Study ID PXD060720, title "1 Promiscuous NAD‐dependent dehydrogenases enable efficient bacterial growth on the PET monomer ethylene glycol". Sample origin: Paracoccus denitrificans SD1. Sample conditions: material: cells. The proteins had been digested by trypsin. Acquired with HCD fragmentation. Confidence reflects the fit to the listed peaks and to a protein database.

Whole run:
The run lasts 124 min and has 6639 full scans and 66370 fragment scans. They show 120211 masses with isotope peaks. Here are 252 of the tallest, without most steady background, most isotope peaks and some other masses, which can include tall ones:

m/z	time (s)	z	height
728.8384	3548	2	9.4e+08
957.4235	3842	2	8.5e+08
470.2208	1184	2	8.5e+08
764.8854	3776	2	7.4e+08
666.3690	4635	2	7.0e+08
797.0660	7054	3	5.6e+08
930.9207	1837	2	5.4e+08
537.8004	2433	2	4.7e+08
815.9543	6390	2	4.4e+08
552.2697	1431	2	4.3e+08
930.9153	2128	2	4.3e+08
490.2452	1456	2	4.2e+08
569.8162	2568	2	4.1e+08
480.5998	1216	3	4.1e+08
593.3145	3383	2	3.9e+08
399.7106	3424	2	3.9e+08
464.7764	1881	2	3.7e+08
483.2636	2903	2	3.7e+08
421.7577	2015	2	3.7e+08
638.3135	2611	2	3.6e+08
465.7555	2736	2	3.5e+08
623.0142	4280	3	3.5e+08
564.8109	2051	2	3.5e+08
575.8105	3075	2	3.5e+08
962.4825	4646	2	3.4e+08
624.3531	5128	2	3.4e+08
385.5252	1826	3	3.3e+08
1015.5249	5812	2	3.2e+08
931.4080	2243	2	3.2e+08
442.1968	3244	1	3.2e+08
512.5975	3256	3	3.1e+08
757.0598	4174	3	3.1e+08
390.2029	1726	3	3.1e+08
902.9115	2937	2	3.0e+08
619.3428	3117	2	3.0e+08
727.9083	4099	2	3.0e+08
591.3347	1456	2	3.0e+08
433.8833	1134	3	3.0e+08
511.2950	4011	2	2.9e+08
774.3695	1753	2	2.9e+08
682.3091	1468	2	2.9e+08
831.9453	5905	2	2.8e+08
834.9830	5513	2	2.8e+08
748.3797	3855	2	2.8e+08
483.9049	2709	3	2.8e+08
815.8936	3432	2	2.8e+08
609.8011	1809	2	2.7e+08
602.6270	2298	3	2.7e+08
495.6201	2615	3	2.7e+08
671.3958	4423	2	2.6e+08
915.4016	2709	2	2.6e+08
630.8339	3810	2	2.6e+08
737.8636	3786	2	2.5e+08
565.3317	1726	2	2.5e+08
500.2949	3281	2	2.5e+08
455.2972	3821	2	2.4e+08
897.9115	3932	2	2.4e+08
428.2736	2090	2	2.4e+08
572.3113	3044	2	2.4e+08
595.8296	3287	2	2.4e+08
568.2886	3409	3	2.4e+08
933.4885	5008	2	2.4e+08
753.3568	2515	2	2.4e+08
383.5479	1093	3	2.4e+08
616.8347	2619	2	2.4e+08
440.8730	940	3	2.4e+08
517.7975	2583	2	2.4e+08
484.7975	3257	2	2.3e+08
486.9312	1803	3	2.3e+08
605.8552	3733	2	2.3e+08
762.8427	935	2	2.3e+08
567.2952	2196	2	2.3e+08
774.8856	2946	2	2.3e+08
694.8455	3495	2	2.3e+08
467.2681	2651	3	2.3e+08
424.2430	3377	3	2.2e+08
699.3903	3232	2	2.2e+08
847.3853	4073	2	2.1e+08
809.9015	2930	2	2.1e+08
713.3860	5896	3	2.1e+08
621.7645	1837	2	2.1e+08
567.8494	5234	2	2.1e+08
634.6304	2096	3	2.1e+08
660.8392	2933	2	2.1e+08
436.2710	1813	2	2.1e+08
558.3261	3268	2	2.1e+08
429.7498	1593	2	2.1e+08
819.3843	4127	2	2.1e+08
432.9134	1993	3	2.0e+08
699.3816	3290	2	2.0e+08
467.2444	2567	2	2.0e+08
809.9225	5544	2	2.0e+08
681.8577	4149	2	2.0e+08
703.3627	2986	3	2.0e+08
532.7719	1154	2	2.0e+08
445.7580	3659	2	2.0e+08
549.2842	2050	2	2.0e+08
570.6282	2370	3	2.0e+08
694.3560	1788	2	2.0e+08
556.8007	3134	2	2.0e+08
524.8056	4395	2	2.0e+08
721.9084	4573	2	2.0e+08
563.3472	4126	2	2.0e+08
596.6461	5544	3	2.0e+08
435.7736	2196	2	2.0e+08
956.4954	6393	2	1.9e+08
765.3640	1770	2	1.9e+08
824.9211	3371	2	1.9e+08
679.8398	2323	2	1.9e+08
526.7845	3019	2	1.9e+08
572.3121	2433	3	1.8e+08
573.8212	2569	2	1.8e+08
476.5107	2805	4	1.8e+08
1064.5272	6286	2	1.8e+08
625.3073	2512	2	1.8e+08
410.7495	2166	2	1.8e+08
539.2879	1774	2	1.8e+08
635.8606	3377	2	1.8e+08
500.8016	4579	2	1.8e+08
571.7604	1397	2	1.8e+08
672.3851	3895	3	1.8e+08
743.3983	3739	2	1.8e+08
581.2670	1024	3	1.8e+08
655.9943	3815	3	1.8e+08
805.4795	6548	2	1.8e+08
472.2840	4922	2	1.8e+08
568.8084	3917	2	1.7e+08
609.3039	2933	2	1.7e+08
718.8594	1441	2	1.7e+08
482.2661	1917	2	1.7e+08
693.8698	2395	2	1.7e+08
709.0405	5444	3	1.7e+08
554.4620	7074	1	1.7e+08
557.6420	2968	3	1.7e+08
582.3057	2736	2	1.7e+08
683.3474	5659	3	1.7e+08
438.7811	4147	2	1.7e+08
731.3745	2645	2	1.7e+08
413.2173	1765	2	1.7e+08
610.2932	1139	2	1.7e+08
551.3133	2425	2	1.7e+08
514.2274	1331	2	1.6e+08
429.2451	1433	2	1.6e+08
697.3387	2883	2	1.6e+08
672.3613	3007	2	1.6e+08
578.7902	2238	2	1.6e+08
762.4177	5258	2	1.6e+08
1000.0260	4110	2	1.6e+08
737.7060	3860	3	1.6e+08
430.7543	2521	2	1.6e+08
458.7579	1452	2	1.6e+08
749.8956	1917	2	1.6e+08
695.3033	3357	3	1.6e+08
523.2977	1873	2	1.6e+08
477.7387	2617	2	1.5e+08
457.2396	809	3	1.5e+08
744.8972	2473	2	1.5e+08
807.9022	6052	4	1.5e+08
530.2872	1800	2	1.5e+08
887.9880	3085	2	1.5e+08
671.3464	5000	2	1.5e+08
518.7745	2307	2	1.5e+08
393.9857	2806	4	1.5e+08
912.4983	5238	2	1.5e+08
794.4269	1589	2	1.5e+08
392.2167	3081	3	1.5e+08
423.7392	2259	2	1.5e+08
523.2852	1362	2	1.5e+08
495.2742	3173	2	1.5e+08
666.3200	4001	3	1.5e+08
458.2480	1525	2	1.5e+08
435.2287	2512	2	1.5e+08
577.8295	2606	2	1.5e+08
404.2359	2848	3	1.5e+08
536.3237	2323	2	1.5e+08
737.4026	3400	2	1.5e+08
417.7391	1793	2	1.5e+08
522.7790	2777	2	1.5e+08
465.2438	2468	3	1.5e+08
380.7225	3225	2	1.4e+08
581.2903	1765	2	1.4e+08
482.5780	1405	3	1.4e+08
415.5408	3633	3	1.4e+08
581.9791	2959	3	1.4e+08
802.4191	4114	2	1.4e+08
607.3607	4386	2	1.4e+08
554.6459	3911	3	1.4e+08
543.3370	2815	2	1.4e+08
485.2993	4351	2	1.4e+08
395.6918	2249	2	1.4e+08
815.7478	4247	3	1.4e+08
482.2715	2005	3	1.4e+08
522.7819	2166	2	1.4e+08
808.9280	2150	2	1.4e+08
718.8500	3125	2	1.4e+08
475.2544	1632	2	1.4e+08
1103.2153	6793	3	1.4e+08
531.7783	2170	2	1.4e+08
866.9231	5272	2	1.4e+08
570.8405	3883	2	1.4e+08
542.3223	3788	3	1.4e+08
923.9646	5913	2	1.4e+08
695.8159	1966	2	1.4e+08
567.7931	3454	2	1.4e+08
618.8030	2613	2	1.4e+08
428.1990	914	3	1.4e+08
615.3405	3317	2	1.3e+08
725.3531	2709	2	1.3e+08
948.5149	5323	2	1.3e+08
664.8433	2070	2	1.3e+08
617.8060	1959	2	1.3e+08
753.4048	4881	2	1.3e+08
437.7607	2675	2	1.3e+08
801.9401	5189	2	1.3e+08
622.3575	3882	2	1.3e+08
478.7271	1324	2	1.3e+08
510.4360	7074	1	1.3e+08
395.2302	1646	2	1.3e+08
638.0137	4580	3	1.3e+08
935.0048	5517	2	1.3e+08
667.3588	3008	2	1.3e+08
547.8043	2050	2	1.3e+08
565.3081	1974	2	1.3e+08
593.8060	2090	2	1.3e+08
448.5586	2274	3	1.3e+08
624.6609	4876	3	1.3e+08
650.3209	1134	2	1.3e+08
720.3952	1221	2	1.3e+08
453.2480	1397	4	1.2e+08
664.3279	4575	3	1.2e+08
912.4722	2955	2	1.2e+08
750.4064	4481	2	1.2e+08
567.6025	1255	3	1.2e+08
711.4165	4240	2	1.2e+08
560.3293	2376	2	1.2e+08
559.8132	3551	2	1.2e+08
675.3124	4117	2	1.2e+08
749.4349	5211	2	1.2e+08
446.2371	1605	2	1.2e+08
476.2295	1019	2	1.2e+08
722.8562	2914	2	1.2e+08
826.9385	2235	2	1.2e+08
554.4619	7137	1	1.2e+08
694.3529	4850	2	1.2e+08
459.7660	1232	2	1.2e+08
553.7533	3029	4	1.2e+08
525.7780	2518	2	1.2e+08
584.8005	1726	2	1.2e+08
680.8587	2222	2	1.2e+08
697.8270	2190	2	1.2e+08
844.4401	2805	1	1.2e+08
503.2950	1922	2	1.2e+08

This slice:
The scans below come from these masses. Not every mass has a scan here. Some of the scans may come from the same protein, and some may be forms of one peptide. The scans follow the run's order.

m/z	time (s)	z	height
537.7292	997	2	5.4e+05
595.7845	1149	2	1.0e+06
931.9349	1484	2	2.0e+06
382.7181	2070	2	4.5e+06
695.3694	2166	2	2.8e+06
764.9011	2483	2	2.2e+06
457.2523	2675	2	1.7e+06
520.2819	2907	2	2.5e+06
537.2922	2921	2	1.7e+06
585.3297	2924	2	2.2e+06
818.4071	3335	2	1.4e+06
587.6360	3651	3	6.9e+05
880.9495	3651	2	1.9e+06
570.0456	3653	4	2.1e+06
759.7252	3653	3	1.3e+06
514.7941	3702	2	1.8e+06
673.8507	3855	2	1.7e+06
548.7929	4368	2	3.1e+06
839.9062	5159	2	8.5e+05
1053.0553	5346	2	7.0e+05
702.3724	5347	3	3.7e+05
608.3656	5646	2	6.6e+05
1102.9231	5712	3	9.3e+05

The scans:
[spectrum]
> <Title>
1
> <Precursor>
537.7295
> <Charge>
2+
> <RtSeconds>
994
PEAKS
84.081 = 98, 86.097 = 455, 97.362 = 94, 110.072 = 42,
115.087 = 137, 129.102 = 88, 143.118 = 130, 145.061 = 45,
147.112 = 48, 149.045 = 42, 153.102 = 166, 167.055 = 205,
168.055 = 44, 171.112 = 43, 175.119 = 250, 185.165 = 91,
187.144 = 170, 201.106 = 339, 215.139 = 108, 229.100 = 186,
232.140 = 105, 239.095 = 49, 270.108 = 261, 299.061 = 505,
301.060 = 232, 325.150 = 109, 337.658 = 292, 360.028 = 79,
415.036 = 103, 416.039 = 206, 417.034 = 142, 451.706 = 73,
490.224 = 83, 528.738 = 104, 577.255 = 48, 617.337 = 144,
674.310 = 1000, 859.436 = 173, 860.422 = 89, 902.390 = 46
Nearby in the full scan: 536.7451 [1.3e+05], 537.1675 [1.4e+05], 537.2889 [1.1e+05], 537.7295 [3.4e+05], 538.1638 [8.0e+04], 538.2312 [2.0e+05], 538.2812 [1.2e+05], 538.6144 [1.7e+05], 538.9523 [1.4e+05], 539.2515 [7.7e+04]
Interpreted peaks:
y(1)	175.12
y(4)	490.22
y(5)	577.26
y(6)	674.31
y(6) 2+	337.66
y(8) 2+	451.71
b(3)	270.11
a(2)	145.06
ID: GDPMPSAEDR, very high, 99%
Protein: Acriflavin resistance protein (Pden_2655, A1B5E8)

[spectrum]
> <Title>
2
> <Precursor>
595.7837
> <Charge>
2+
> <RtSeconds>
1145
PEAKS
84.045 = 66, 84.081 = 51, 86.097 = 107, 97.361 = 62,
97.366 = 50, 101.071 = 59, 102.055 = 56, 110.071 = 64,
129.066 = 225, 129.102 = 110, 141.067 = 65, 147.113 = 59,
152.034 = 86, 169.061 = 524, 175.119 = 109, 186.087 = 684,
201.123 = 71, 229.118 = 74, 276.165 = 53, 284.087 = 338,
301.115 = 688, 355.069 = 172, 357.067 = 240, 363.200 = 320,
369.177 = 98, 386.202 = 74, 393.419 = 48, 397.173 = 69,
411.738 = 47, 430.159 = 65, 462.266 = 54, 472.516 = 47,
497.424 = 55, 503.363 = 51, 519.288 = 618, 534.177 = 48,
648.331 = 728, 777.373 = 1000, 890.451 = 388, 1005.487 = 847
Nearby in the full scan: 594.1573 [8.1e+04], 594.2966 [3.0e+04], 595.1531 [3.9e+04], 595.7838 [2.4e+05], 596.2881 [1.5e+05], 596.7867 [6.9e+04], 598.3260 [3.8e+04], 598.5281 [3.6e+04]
Interpreted peaks:
y(1)	175.12
y(2)	276.17
y(3)	363.20
y(4)	462.27
y(5)	519.29
y(6)	648.33
y(7)	777.37
y(8)	890.45
y(9)	1005.49
b(2)	186.09
b(3)	301.12
b(2)-NH3	169.06
b(3)-NH3	284.09
b(4)-NH3	397.17
int(DL-CO)	201.12
int(DL)	229.12
imm. E-H2O	84.05
imm. L/I	86.10
imm. Q	101.07
imm. E	102.06
ID: GQDLEEGVSTR, very high, 99%
Protein: Protein NorQ (norQ, Q51664)

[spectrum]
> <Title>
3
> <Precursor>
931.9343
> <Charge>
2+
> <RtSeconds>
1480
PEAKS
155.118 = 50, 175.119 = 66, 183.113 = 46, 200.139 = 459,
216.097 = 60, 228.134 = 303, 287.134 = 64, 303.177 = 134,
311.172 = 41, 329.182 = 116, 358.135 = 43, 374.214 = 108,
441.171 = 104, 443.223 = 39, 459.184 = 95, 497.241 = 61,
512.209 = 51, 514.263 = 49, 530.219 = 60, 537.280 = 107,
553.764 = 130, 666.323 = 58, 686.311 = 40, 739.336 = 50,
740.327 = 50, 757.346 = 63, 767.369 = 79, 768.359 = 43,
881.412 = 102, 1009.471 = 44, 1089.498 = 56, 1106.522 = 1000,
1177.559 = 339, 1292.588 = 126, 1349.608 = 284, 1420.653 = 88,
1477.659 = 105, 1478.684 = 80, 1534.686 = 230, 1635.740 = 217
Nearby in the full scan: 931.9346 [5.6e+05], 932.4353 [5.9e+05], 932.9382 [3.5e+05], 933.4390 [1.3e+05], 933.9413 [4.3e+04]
Interpreted peaks:
y(1)	175.12
y(3)	303.18
y(4)	374.21
y(5)	537.28
y(6)	666.32
y(7)	767.37
y(8)	881.41
y(9)	1009.47
y(10)	1106.52
y(10) 2+	553.76
y(11)	1177.56
y(12)	1292.59
y(13)	1349.61
y(14)	1420.65
y(15)	1477.66
y(15) 2+	739.34
y(16)	1534.69
y(17)	1635.74
b(2)	228.13
b(3)	329.18
b(5)	443.22
b(6)	514.26
b(8)	686.31
b(9)	757.35
y(10)-NH3	1089.50
b(3)-H2O	311.17
b(9)-NH3	740.33
a(2)	200.14
int(NT)	216.10
int(TGGA)	287.13
ID: NITGGAGDAPQNTEYAGAR, very high, 99%
Protein: Binding-protein-dependent transport systems inner membrane component (Pden_1806, A1B309)

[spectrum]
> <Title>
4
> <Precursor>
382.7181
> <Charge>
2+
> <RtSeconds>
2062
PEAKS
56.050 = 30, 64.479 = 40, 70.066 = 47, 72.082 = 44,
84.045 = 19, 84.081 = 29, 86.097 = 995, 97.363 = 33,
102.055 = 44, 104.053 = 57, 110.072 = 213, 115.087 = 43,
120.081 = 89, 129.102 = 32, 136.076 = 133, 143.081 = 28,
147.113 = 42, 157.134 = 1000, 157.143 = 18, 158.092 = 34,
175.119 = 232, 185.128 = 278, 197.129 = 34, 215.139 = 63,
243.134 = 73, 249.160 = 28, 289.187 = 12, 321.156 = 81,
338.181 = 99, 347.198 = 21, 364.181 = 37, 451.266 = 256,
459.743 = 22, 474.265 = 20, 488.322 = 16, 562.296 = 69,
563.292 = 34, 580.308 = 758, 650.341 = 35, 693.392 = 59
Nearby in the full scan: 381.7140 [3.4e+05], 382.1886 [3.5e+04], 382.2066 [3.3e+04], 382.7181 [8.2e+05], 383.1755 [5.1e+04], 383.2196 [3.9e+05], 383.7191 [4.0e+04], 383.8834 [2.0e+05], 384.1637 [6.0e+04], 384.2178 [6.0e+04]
Interpreted peaks: none
ID: unknown

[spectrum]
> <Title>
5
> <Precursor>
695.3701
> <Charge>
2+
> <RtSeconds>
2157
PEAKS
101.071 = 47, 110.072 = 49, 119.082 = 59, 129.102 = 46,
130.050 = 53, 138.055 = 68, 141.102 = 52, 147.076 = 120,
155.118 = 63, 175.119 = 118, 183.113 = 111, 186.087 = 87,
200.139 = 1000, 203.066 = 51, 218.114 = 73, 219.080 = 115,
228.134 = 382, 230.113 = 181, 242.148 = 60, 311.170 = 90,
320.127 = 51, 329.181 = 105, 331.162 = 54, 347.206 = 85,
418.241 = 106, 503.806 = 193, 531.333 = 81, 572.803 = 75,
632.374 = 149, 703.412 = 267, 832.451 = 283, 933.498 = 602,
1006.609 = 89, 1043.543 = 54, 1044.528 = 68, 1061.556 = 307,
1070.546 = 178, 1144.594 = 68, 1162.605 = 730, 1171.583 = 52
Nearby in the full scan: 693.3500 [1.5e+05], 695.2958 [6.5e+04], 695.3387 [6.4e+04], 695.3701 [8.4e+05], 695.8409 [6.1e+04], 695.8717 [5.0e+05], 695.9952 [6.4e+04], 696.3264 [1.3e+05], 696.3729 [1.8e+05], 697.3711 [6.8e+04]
Interpreted peaks:
y(1)	175.12
y(3)	347.21
y(4)	418.24
y(6)	632.37
y(7)	703.41
y(8)	832.45
y(9)	933.50
y(10)	1061.56
y(11)	1162.61
b(2)	228.13
b(3)	329.18
b(10)	1043.54
b(11)	1144.59
y(10)-NH3	1044.53
y(11)-H2O 2+	572.80
b(3)-H2O	311.17
a(2)	200.14
int(TQ)	230.11
int(TQT)	331.16
imm. Q	101.07
ID: NITQTEATLATAR, very high, 99%
Protein: Transcriptional regulator, MerR family (Pden_2867, A1B607)

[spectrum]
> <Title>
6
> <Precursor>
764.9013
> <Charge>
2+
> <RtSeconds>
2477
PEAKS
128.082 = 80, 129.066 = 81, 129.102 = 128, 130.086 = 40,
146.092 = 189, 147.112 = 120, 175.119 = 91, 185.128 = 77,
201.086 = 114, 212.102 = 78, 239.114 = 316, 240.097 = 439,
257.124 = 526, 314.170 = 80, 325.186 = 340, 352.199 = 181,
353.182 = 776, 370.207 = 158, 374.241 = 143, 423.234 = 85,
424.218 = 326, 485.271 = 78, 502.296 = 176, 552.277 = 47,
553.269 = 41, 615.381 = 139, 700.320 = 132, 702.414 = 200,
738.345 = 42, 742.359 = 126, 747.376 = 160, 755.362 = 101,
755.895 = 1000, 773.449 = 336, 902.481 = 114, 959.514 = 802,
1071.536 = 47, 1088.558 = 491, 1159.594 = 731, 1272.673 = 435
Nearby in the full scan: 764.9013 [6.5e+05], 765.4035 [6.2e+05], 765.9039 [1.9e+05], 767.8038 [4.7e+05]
Interpreted peaks:
y(1)	147.11
y(3)	374.24
y(4)	502.30
y(5)	615.38
y(6)	702.41
y(7)	773.45
y(9)	959.51
y(10)	1088.56
y(11)	1159.59
y(12)	1272.67
b(2)	257.12
b(3)	370.21
y(1)-H2O	129.10
y(1)-NH3	130.09
y(4)-NH3	485.27
y(10)-NH3	1071.54
b(2)-H2O	239.11
b(2)-NH3	240.10
b(3)-H2O	352.20
b(3)-NH3	353.18
b(4)-H2O	423.23
b(4)-NH3	424.22
b(5)-H2O	552.28
b(7)-H2O	738.35
parent-H2O 2+	755.90
int(IA)	185.13
int(AE)	201.09
int(IAE)	314.17
ID: QQIAEGEASLQNLK, very high, 99%
Protein: Transcriptional regulator, MerR family (Pden_2867, A1B607)

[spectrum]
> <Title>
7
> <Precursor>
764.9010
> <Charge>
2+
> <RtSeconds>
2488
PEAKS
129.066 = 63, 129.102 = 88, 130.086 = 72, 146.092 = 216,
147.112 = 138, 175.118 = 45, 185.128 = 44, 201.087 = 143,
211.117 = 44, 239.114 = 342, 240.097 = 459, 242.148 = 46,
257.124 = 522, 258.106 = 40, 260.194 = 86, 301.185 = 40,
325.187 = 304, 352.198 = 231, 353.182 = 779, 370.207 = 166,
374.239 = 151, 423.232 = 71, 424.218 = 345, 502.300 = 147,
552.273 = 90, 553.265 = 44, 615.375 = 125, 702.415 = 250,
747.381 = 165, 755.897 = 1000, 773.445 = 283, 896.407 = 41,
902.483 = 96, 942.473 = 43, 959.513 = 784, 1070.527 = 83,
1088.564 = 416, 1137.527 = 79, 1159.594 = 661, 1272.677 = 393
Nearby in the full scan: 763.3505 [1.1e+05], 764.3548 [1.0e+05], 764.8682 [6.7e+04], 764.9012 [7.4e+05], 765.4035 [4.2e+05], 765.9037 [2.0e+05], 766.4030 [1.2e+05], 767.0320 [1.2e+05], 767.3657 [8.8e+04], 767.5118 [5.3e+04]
Same precursor as scan 6 and at about the same time. Recurring here: that scan's y(4), y(5), y(6), y(7), y(9), y(10), y(11) and y(12).
Interpreted peaks:
y(1)	147.11
y(2)	260.19
y(3)	374.24
y(4)	502.30
y(5)	615.38
y(6)	702.42
y(7)	773.45
y(8)	902.48
y(9)	959.51
y(10)	1088.56
y(11)	1159.59
y(12)	1272.68
b(2)	257.12
b(3)	370.21
y(1)-H2O	129.10
y(1)-NH3	130.09
y(9)-NH3	942.47
b(2)-H2O	239.11
b(2)-NH3	240.10
b(3)-H2O	352.20
b(3)-NH3	353.18
b(4)-H2O	423.23
b(4)-NH3	424.22
b(5)-H2O	552.27
b(5)-NH3	553.27
b(9)-H2O	896.41
parent-H2O 2+	755.90
int(IA)	185.13
int(AE)	201.09
int(QI)	242.15
int(AEG)	258.11
ID: QQIAEGEASLQNLK, very high, 99%
Protein: Transcriptional regulator, MerR family (Pden_2867, A1B607)

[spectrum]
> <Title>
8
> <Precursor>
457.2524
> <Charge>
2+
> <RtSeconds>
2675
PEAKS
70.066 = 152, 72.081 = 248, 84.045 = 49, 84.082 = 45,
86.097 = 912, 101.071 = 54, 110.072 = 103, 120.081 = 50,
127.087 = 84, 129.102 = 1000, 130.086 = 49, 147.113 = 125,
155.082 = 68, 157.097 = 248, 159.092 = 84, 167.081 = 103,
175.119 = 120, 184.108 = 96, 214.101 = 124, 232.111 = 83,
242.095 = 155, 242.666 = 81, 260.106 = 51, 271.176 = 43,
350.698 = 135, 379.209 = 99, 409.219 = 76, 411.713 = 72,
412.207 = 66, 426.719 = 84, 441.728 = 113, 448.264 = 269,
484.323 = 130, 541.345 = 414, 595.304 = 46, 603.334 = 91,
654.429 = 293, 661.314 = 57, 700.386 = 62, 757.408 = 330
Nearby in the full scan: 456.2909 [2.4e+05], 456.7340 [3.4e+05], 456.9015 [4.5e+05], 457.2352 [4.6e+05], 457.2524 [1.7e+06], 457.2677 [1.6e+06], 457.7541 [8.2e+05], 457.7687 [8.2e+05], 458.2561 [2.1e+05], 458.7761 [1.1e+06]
Interpreted peaks:
y(1)	147.11
y(5)	603.33
y(6)	700.39
y(6) 2+	350.70
y(7)	757.41
y(7) 2+	379.21
b(2)	157.10
y(1)-NH3	130.09
a(2)	129.10
int(GP-CO)	127.09
int(GP)	155.08
imm. P	70.07
imm. V	72.08
imm. K-NH3	84.08
imm. L/I	86.10
ID: GVGPDDLLK, very high, 99%
Protein: SH3, type 3 domain protein (Pden_3335, A1B7B5)

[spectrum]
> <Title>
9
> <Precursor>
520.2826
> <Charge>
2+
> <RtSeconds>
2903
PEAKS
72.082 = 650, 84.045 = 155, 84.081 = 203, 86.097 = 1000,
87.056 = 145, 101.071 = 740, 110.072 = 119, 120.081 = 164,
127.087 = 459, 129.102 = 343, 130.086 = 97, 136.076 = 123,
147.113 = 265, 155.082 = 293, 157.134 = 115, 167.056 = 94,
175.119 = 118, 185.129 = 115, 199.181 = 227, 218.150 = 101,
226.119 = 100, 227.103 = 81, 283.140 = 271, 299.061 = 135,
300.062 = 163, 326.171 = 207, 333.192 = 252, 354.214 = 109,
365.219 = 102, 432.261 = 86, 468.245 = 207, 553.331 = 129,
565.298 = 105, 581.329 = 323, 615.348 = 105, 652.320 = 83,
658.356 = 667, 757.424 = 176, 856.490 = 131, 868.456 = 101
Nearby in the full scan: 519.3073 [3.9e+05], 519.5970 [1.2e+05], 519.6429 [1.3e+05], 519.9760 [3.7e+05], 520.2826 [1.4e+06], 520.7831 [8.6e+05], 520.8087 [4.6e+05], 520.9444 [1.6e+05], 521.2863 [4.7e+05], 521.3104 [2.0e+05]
Interpreted peaks:
y(1)	147.11
y(2)	333.19
y(3)	432.26
y(5)	658.36
y(6)	757.42
b(2)	155.08
b(3)	283.14
y(1)-H2O	129.10
y(1)-NH3	130.09
y(7)-NH3	868.46
a(2)	127.09
int(VPE)	326.17
imm. V	72.08
imm. E-H2O	84.05
imm. K-NH3	84.08
imm. Q	101.07
ID: GPQVPEVWK, very high, 99%
Protein: Acriflavin resistance protein (Pden_2655, A1B5E8)

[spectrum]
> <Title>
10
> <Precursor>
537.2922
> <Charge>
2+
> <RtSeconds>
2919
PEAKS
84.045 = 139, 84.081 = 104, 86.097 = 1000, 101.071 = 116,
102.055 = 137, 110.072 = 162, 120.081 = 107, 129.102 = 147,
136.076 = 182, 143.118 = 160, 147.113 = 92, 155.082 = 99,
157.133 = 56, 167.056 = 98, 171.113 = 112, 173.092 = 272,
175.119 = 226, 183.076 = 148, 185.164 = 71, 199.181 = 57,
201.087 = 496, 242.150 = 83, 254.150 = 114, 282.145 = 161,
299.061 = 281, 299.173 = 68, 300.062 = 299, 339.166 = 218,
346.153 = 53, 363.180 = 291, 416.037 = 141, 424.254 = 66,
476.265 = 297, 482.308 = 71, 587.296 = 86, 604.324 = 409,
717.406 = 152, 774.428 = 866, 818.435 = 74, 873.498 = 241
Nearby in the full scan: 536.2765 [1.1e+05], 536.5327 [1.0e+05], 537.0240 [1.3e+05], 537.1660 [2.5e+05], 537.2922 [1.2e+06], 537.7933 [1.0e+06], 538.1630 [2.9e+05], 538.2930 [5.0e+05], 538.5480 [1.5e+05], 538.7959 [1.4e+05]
Interpreted peaks:
y(1)	175.12
y(3)	363.18
y(4)	476.27
y(5)	604.32
y(6)	717.41
y(7)	774.43
y(8)	873.50
b(2)	201.09
y(3)-NH3	346.15
y(5)-NH3	587.30
b(2)-H2O	183.08
b(3)-H2O	282.15
b(4)-H2O	339.17
a(1)	102.06
a(2)	173.09
int(AV-CO)	143.12
int(AV)	171.11
int(LQ)	242.15
int(GLQ)	299.17
imm. E-H2O	84.05
imm. L/I	86.10
imm. Q	101.07
ID: EAVGLQIGMR, very high, 99%
Protein: Acriflavin resistance protein (Pden_2655, A1B5E8)

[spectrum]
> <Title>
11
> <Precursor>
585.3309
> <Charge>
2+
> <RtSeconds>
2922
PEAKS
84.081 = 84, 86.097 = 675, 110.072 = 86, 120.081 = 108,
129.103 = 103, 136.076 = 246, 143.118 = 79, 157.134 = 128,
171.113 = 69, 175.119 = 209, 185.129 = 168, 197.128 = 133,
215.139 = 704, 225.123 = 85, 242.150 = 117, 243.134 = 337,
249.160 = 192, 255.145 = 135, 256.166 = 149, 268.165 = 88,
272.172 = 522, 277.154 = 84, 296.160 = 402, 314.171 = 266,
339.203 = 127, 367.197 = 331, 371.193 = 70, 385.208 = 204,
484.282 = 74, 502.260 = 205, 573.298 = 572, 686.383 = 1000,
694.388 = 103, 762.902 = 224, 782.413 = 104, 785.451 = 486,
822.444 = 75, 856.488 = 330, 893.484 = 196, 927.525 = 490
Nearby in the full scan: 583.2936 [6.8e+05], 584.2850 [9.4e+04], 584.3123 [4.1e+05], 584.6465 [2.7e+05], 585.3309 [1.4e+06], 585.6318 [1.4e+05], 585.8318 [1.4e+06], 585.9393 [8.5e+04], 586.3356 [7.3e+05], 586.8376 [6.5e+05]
Interpreted peaks:
y(1)	175.12
y(2)	272.17
y(4)	502.26
y(5)	573.30
y(6)	686.38
y(7)	785.45
y(8)	856.49
y(9)	927.53
b(2)	243.13
b(3)	314.17
b(4)	385.21
b(5)	484.28
y(2)-NH3	255.15
b(2)-H2O	225.12
b(3)-H2O	296.16
b(4)-H2O	367.20
a(2)	215.14
int(AV-CO)	143.12
int(LA-CO)	157.13
int(AV)	171.11
int(LA)	185.13
int(AAV)	242.15
int(LAA)	256.17
imm. L/I	86.10
ID: ELAAVLATEPR, very high, 99%
Protein: Acriflavin resistance protein (Pden_2655, A1B5E8)

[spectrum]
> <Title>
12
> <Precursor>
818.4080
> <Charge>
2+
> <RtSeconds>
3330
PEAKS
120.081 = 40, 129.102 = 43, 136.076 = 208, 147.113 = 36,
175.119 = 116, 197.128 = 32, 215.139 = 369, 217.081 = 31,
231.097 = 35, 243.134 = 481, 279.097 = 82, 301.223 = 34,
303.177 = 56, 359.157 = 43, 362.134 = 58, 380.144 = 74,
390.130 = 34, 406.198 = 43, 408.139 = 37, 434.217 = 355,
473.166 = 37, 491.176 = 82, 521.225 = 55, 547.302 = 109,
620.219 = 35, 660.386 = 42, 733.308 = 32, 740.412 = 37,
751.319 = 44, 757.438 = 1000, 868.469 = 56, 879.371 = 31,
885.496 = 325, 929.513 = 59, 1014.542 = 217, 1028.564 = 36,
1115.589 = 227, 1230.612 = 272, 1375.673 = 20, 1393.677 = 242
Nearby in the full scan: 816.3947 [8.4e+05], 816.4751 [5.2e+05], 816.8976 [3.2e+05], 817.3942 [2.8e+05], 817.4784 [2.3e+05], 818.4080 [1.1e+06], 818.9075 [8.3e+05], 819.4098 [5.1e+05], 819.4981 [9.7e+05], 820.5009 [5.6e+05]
Interpreted peaks:
y(1)	175.12
y(2)	303.18
y(3)	434.22
y(4)	547.30
y(5)	660.39
y(6)	757.44
y(7)	885.50
y(8)	1014.54
y(9)	1115.59
y(10)	1230.61
y(11)	1393.68
b(2)	243.13
b(3)	406.20
b(4)	521.23
b(6)	751.32
b(7)	879.37
y(6)-NH3	740.41
y(7)-NH3	868.47
y(11)-H2O	1375.67
b(6)-H2O	733.31
a(2)	215.14
int(DT)	217.08
int(TE)	231.10
int(YD)	279.10
int(TEQ)	359.16
int(YDT-H2O)	362.13
int(YDT)	380.14
int(EYD-H2O)	390.13
int(EYD)	408.14
imm. Y	136.08
ID: LEYDTEQPLIMQR, very high, 99%
Protein: Acriflavin resistance protein (Pden_2655, A1B5E8)

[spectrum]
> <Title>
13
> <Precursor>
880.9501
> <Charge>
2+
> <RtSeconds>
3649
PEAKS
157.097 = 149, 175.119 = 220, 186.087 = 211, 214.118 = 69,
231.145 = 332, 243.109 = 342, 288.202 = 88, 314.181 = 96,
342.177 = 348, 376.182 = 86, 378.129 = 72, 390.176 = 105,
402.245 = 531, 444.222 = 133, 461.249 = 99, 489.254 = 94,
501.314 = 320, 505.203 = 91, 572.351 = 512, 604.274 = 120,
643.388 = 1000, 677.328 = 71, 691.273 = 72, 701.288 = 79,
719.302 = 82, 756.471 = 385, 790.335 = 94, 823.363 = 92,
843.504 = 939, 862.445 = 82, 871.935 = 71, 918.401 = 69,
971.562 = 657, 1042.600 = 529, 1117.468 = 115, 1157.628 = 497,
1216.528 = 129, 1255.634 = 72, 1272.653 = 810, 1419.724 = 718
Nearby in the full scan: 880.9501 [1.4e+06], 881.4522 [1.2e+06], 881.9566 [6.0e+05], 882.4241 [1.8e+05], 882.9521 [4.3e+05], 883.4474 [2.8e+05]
Interpreted peaks:
y(1)	175.12
y(2)	288.20
y(3)	402.25
y(4)	501.31
y(5)	572.35
y(6)	643.39
y(7)	756.47
y(8)	843.50
y(9)	971.56
y(10)	1042.60
y(11)	1157.63
y(12)	1272.65
y(13)	1419.72
b(2)	157.10
b(3)	214.12
b(4)	342.18
b(6)	604.27
b(7)	719.30
b(8)	790.34
b(9)	918.40
y(12)-NH3	1255.63
b(7)-H2O	701.29
a(4)	314.18
int(GQ)	186.09
int(GGQ)	243.11
int(FDD)	378.13
int(GGQF)	390.18
ID: VGGQFDDAQSIAAVNLR, very high, 99%
Protein: Acriflavin resistance protein (Pden_2655, A1B5E8)

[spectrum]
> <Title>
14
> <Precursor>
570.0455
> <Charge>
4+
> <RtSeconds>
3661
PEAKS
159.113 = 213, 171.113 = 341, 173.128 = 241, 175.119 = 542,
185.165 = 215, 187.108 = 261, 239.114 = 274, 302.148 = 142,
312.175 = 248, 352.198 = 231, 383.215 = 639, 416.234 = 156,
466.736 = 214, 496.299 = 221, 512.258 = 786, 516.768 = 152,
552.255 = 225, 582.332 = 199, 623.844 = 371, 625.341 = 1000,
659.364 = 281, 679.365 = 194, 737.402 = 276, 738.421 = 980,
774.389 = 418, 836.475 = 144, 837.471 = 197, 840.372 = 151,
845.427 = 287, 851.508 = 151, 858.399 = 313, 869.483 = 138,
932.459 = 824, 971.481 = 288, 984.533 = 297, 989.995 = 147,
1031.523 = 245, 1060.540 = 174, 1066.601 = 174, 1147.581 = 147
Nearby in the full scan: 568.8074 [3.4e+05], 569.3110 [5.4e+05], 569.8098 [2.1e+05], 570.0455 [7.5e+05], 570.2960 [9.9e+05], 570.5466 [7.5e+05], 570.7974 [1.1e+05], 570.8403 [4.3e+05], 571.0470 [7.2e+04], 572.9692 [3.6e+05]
Interpreted peaks:
y(1)	175.12
y(2)	312.18
y(3)	383.22
y(4)	496.30
y(5)	659.36
y(6)	774.39
y(7)	845.43
y(8)	932.46
y(8) 2+	466.74
y(9)	1031.52
b(2)	187.11
a(2)	159.11
ID: VSLTDRPGISGYVSADYLAHR, very high, 99%
Protein: SH3, type 3 domain protein (Pden_3335, A1B7B5)

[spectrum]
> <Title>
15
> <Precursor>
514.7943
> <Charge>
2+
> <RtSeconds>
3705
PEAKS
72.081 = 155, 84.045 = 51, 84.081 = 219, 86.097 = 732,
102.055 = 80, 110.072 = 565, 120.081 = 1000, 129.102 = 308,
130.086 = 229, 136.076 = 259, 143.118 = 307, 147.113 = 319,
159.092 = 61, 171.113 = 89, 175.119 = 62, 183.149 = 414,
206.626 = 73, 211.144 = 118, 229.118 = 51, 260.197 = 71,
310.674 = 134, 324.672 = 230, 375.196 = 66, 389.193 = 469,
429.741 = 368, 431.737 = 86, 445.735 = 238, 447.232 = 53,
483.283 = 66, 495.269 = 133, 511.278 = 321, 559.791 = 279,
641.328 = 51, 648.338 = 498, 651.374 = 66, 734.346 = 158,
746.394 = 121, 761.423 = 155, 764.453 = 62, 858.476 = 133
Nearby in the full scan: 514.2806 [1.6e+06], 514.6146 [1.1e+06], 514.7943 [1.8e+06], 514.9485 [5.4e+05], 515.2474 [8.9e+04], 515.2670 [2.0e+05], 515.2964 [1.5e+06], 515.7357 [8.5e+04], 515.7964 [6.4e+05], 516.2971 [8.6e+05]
Interpreted peaks:
y(1)	147.11
y(6)	648.34
y(6) 2+	324.67
y(7)	761.42
y(8)	858.48
y(8) 2+	429.74
b(2)	171.11
y(1)-H2O	129.10
y(1)-NH3	130.09
a(2)	143.12
int(PIGIEM)	641.33
imm. E-H2O	84.05
imm. K-NH3	84.08
imm. L/I	86.10
imm. E	102.06
ID: GLPIGIEMAK, high, 90%
Protein: Acriflavin resistance protein (Pden_2655, A1B5E8)

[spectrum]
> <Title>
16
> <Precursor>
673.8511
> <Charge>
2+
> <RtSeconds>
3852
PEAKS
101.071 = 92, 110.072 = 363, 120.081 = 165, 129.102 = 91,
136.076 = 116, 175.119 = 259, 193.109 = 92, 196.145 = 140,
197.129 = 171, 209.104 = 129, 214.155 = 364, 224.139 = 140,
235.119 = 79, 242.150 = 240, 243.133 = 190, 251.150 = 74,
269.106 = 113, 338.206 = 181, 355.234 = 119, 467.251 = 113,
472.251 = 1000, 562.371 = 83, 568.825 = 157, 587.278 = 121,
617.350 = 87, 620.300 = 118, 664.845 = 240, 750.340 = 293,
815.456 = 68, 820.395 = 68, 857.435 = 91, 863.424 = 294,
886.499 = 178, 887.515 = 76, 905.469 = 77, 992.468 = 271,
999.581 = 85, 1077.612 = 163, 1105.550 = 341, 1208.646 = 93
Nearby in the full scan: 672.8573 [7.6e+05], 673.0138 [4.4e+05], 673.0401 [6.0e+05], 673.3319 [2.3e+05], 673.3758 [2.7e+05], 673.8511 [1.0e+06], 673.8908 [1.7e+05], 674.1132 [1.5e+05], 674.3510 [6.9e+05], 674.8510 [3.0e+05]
Interpreted peaks:
y(1)	175.12
y(4)	472.25
y(5)	587.28
y(6)	750.34
y(7)	863.42
y(8)	992.47
y(9)	1105.55
b(2)	242.15
b(3)	355.23
b(2)-H2O	224.14
b(3)-NH3	338.21
b(4)-NH3	467.25
b(7)-H2O	857.44
a(1)	101.07
a(2)	214.16
parent-H2O 2+	664.85
int(LE)	243.13
imm. Y	136.08
ID: QLLELYDPAER, very high, 99%
Protein: Transcriptional regulator, MerR family (Pden_2867, A1B607)

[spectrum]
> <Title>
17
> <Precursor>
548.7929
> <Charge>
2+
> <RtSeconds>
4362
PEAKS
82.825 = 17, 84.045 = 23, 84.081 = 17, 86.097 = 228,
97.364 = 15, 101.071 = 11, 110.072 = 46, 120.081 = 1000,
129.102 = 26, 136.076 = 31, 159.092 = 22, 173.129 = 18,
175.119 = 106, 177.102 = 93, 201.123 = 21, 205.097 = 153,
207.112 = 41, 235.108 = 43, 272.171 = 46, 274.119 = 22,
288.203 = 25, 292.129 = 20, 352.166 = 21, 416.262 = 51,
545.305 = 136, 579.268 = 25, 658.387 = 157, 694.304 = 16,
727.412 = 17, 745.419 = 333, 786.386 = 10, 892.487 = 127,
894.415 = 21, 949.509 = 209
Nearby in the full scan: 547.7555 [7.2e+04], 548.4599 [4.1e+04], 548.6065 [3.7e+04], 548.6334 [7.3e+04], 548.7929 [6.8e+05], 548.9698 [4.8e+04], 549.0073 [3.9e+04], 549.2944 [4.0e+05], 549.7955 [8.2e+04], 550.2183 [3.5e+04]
Interpreted peaks:
y(1)	175.12
y(2)	288.20
y(3)	416.26
y(4)	545.31
y(5)	658.39
y(6)	745.42
y(7)	892.49
y(8)	949.51
b(2)	205.10
b(3)	352.17
y(6)-H2O	727.41
a(2)	177.10
int(SL-CO)	173.13
int(SL)	201.12
int(FS-CO)	207.11
int(FS)	235.11
int(GFS-H2O)	274.12
int(GFS)	292.13
imm. E-H2O	84.05
imm. L/I	86.10
imm. Q	101.07
imm. F	120.08
ID: FGFSLEQIR, very high, 99%
Protein: Transcriptional regulator, MerR family (Pden_2867, A1B607)

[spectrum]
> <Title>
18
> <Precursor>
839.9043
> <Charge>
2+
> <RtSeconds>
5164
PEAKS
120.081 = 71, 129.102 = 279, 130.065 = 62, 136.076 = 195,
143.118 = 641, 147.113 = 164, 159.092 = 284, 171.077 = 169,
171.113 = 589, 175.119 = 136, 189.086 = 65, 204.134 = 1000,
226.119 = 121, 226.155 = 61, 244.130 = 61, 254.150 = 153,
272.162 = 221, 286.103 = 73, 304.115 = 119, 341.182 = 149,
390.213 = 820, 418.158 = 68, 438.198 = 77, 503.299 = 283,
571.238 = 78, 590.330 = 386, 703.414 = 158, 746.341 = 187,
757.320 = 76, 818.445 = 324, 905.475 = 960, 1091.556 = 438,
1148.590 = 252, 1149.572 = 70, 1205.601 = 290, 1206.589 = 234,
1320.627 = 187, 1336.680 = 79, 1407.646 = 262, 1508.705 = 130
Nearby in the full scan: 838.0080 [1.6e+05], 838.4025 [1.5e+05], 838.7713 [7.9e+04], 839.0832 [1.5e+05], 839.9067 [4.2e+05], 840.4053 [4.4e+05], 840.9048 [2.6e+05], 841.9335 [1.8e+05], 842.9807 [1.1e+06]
Interpreted peaks:
y(1)	147.11
y(2)	204.13
y(3)	390.21
y(4)	503.30
y(5)	590.33
y(6)	703.41
y(7)	818.45
y(8)	905.48
y(9)	1091.56
y(10)	1205.60
y(11)	1320.63
y(12)	1407.65
y(13)	1508.71
b(2)	171.11
b(3)	272.16
y(1)-H2O	129.10
y(13)-NH3 2+	746.34
b(3)-H2O	254.15
b(4)-H2O	341.18
b(6)-NH3	571.24
b(7)-NH3	757.32
a(2)	143.12
int(TS-H2O)	171.08
int(TS)	189.09
int(TSD-H2O)	286.10
int(TSD)	304.12
int(TSDN)	418.16
imm. W	159.09
ID: GLTSDNWSDLSLWGK, very high, 99%
Protein: Binding-protein-dependent transport systems inner membrane component (Pden_1806, A1B309)

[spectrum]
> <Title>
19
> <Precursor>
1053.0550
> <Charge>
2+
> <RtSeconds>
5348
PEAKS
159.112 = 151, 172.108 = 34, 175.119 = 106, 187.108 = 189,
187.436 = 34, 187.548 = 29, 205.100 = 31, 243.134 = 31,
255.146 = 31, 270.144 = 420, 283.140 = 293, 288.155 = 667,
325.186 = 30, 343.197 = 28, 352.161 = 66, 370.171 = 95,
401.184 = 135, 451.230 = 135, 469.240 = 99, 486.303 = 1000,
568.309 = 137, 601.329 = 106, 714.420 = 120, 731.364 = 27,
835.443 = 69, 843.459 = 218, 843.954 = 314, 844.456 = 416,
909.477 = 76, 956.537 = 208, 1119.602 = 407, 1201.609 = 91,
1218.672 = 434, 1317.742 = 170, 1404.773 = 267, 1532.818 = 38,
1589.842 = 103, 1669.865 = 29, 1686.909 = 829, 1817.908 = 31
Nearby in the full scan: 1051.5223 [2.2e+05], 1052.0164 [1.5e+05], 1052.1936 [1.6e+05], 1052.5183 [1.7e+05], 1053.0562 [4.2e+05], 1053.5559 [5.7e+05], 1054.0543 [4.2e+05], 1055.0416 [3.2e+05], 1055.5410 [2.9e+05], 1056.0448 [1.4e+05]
Interpreted peaks:
y(1)	175.12
y(4)	486.30
y(5)	601.33
y(6)	714.42
y(7)	843.46
y(8)	956.54
y(9)	1119.60
y(10)	1218.67
y(11)	1317.74
y(12)	1404.77
y(13)	1532.82
y(14)	1589.84
y(15)	1686.91
y(15) 2+	843.95
y(16) 2+	909.48
b(2)	187.11
b(3)	288.16
b(17)	1817.91
y(15)-NH3	1669.87
y(15)-NH3 2+	835.44
b(3)-H2O	270.14
b(4)-H2O	401.18
a(2)	159.11
int(LE)	243.13
int(PGQ)	283.14
int(PGQS)	370.17
int(PGQSV)	469.24
int(PGQSVV)	568.31
y(15) 2+ M+1	844.46
ID: SVTMPGQSVVYLELDPTIR, very high, 99%
Protein: Acriflavin resistance protein (Pden_2655, A1B5E8)

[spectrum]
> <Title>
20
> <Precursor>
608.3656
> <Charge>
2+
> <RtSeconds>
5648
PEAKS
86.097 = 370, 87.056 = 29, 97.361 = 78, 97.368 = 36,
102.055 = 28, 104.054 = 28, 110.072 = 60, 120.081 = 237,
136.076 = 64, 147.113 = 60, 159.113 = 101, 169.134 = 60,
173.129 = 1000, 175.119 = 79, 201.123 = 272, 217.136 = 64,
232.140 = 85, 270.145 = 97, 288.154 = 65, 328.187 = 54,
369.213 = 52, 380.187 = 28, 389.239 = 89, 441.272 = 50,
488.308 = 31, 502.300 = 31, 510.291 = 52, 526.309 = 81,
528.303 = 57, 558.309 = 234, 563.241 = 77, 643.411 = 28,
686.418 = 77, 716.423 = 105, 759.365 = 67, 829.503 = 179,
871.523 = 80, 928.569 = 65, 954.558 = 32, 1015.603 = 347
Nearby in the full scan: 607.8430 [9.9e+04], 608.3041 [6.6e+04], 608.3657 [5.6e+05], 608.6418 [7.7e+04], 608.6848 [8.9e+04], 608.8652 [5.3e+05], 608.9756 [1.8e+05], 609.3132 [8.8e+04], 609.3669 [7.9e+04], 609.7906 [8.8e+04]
Interpreted peaks:
y(1)	147.11
y(3)	389.24
y(4)	488.31
y(6)	716.42
y(7)	829.50
y(8)	928.57
y(9)	1015.60
b(2)	201.12
b(3)	288.15
b(3)-H2O	270.15
b(4)-H2O	369.21
a(2)	173.13
int(VID)	328.19
int(VIDL)	441.27
imm. L/I	86.10
imm. E	102.06
ID: SISVIDLVLEK, very high, 99%
Protein: Binding-protein-dependent transport systems inner membrane component (Pden_1806, A1B309)

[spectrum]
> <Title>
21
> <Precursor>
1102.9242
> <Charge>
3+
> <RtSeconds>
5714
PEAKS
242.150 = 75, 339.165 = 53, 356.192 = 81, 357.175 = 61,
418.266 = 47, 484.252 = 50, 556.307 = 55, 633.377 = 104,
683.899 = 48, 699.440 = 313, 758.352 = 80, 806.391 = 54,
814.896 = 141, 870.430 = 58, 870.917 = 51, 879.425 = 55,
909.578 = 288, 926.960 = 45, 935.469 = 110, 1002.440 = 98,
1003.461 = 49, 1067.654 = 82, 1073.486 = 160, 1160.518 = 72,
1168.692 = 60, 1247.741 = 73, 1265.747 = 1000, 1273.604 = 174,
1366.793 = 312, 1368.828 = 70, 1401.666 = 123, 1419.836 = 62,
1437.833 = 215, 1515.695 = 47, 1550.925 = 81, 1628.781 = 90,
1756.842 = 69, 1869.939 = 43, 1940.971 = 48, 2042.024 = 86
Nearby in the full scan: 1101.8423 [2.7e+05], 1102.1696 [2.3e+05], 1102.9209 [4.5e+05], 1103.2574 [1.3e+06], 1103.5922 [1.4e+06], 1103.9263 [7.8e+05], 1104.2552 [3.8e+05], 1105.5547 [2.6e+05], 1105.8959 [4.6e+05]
Interpreted peaks:
y(4)	418.27
y(7)	699.44
y(9)	909.58
y(11)	1067.65
y(12)	1168.69
y(13)	1265.75
y(13) 2+	633.38
y(14)	1366.79
y(14) 2+	683.90
y(15)	1437.83
y(16)	1550.93
b(9)	1002.44
b(10)	1073.49
b(11)	1160.52
b(12)	1273.60
b(13)	1401.67
b(14)	1515.70
b(14) 2+	758.35
b(15)	1628.78
b(15) 2+	814.90
b(16)	1756.84
b(17)	1869.94
b(17) 2+	935.47
b(18)	1940.97
b(19)	2042.02
y(13)-H2O	1247.74
b(15)-NH3 2+	806.39
b(17)-NH3 2+	926.96
int(IQ)	242.15
int(IQN)	356.19
int(TPTG)	357.18
int(QNLQ)	484.25
ID: GSQEDRESLASIQNLQLATPTGTPIPLASLAK, very high, 99%
Protein: Acriflavin resistance protein (Pden_2655, A1B5E8)

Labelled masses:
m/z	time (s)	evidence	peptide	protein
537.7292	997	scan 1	GDPMPSAEDR	Acriflavin resistance protein (A1B5E8)
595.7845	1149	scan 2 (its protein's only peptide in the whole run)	GQDLEEGVSTR	norQ (rests on one peptide)
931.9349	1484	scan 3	NITGGAGDAPQNTEYAGAR	Binding-protein-dependent transport systems inner membrane component (A1B309)
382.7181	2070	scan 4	unlabelled	-
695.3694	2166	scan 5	NITQTEATLATAR	Transcriptional regulator, MerR family (A1B607)
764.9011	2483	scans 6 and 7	QQIAEGEASLQNLK	Transcriptional regulator, MerR family (A1B607)
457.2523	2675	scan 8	GVGPDDLLK	SH3, type 3 domain protein (A1B7B5)
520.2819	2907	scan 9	GPQVPEVWK	Acriflavin resistance protein (A1B5E8)
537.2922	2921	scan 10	EAVGLQIGMR	Acriflavin resistance protein (A1B5E8)
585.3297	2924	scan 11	ELAAVLATEPR	Acriflavin resistance protein (A1B5E8)
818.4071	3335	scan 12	LEYDTEQPLIMQR	Acriflavin resistance protein (A1B5E8)
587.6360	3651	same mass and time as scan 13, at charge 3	VGGQFDDAQSIAAVNLR	Acriflavin resistance protein (A1B5E8)
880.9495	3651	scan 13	VGGQFDDAQSIAAVNLR	Acriflavin resistance protein (A1B5E8)
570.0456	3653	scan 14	VSLTDRPGISGYVSADYLAHR	SH3, type 3 domain protein (A1B7B5)
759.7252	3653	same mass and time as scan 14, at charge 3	VSLTDRPGISGYVSADYLAHR	SH3, type 3 domain protein (A1B7B5)
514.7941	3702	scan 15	GLPIGIEMAK	Acriflavin resistance protein (A1B5E8)
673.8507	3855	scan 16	QLLELYDPAER	Transcriptional regulator, MerR family (A1B607)
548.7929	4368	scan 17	FGFSLEQIR	Transcriptional regulator, MerR family (A1B607)
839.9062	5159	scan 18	GLTSDNWSDLSLWGK	Binding-protein-dependent transport systems inner membrane component (A1B309)
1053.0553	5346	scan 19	SVTMPGQSVVYLELDPTIR	Acriflavin resistance protein (A1B5E8)
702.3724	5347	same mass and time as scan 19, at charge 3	SVTMPGQSVVYLELDPTIR	Acriflavin resistance protein (A1B5E8)
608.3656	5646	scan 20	SISVIDLVLEK	Binding-protein-dependent transport systems inner membrane component (A1B309)
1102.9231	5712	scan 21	GSQEDRESLASIQNLQLATPTGTPIPLASLAK	Acriflavin resistance protein (A1B5E8)

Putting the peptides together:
- Scans 1, 9, 10, 11, 12, 13, 15, 19 and 21: 9 peptides of Acriflavin resistance protein (Pden_2655, A1B5E8). These scans cover residues 87-114, 236-252, 284-293, 315-324, 682-692, 755-799 and 1015-1024 of its 1031 residues.
- Scans 3, 18 and 20: 3 peptides of Binding-protein-dependent transport systems inner membrane component (Pden_1806, A1B309). These scans cover residues 51-69, 135-145 and 219-233 of its 379 residues.
- Scans 5, 6, 7, 16 and 17: 4 peptides of Transcriptional regulator, MerR family (Pden_2867, A1B607). These scans cover residues 99-131 and 153-166 of its 169 residues.
- Scans 8 and 14: 2 peptides of SH3, type 3 domain protein (Pden_3335, A1B7B5). These scans cover residues 27-35 and 72-92 of its 92 residues.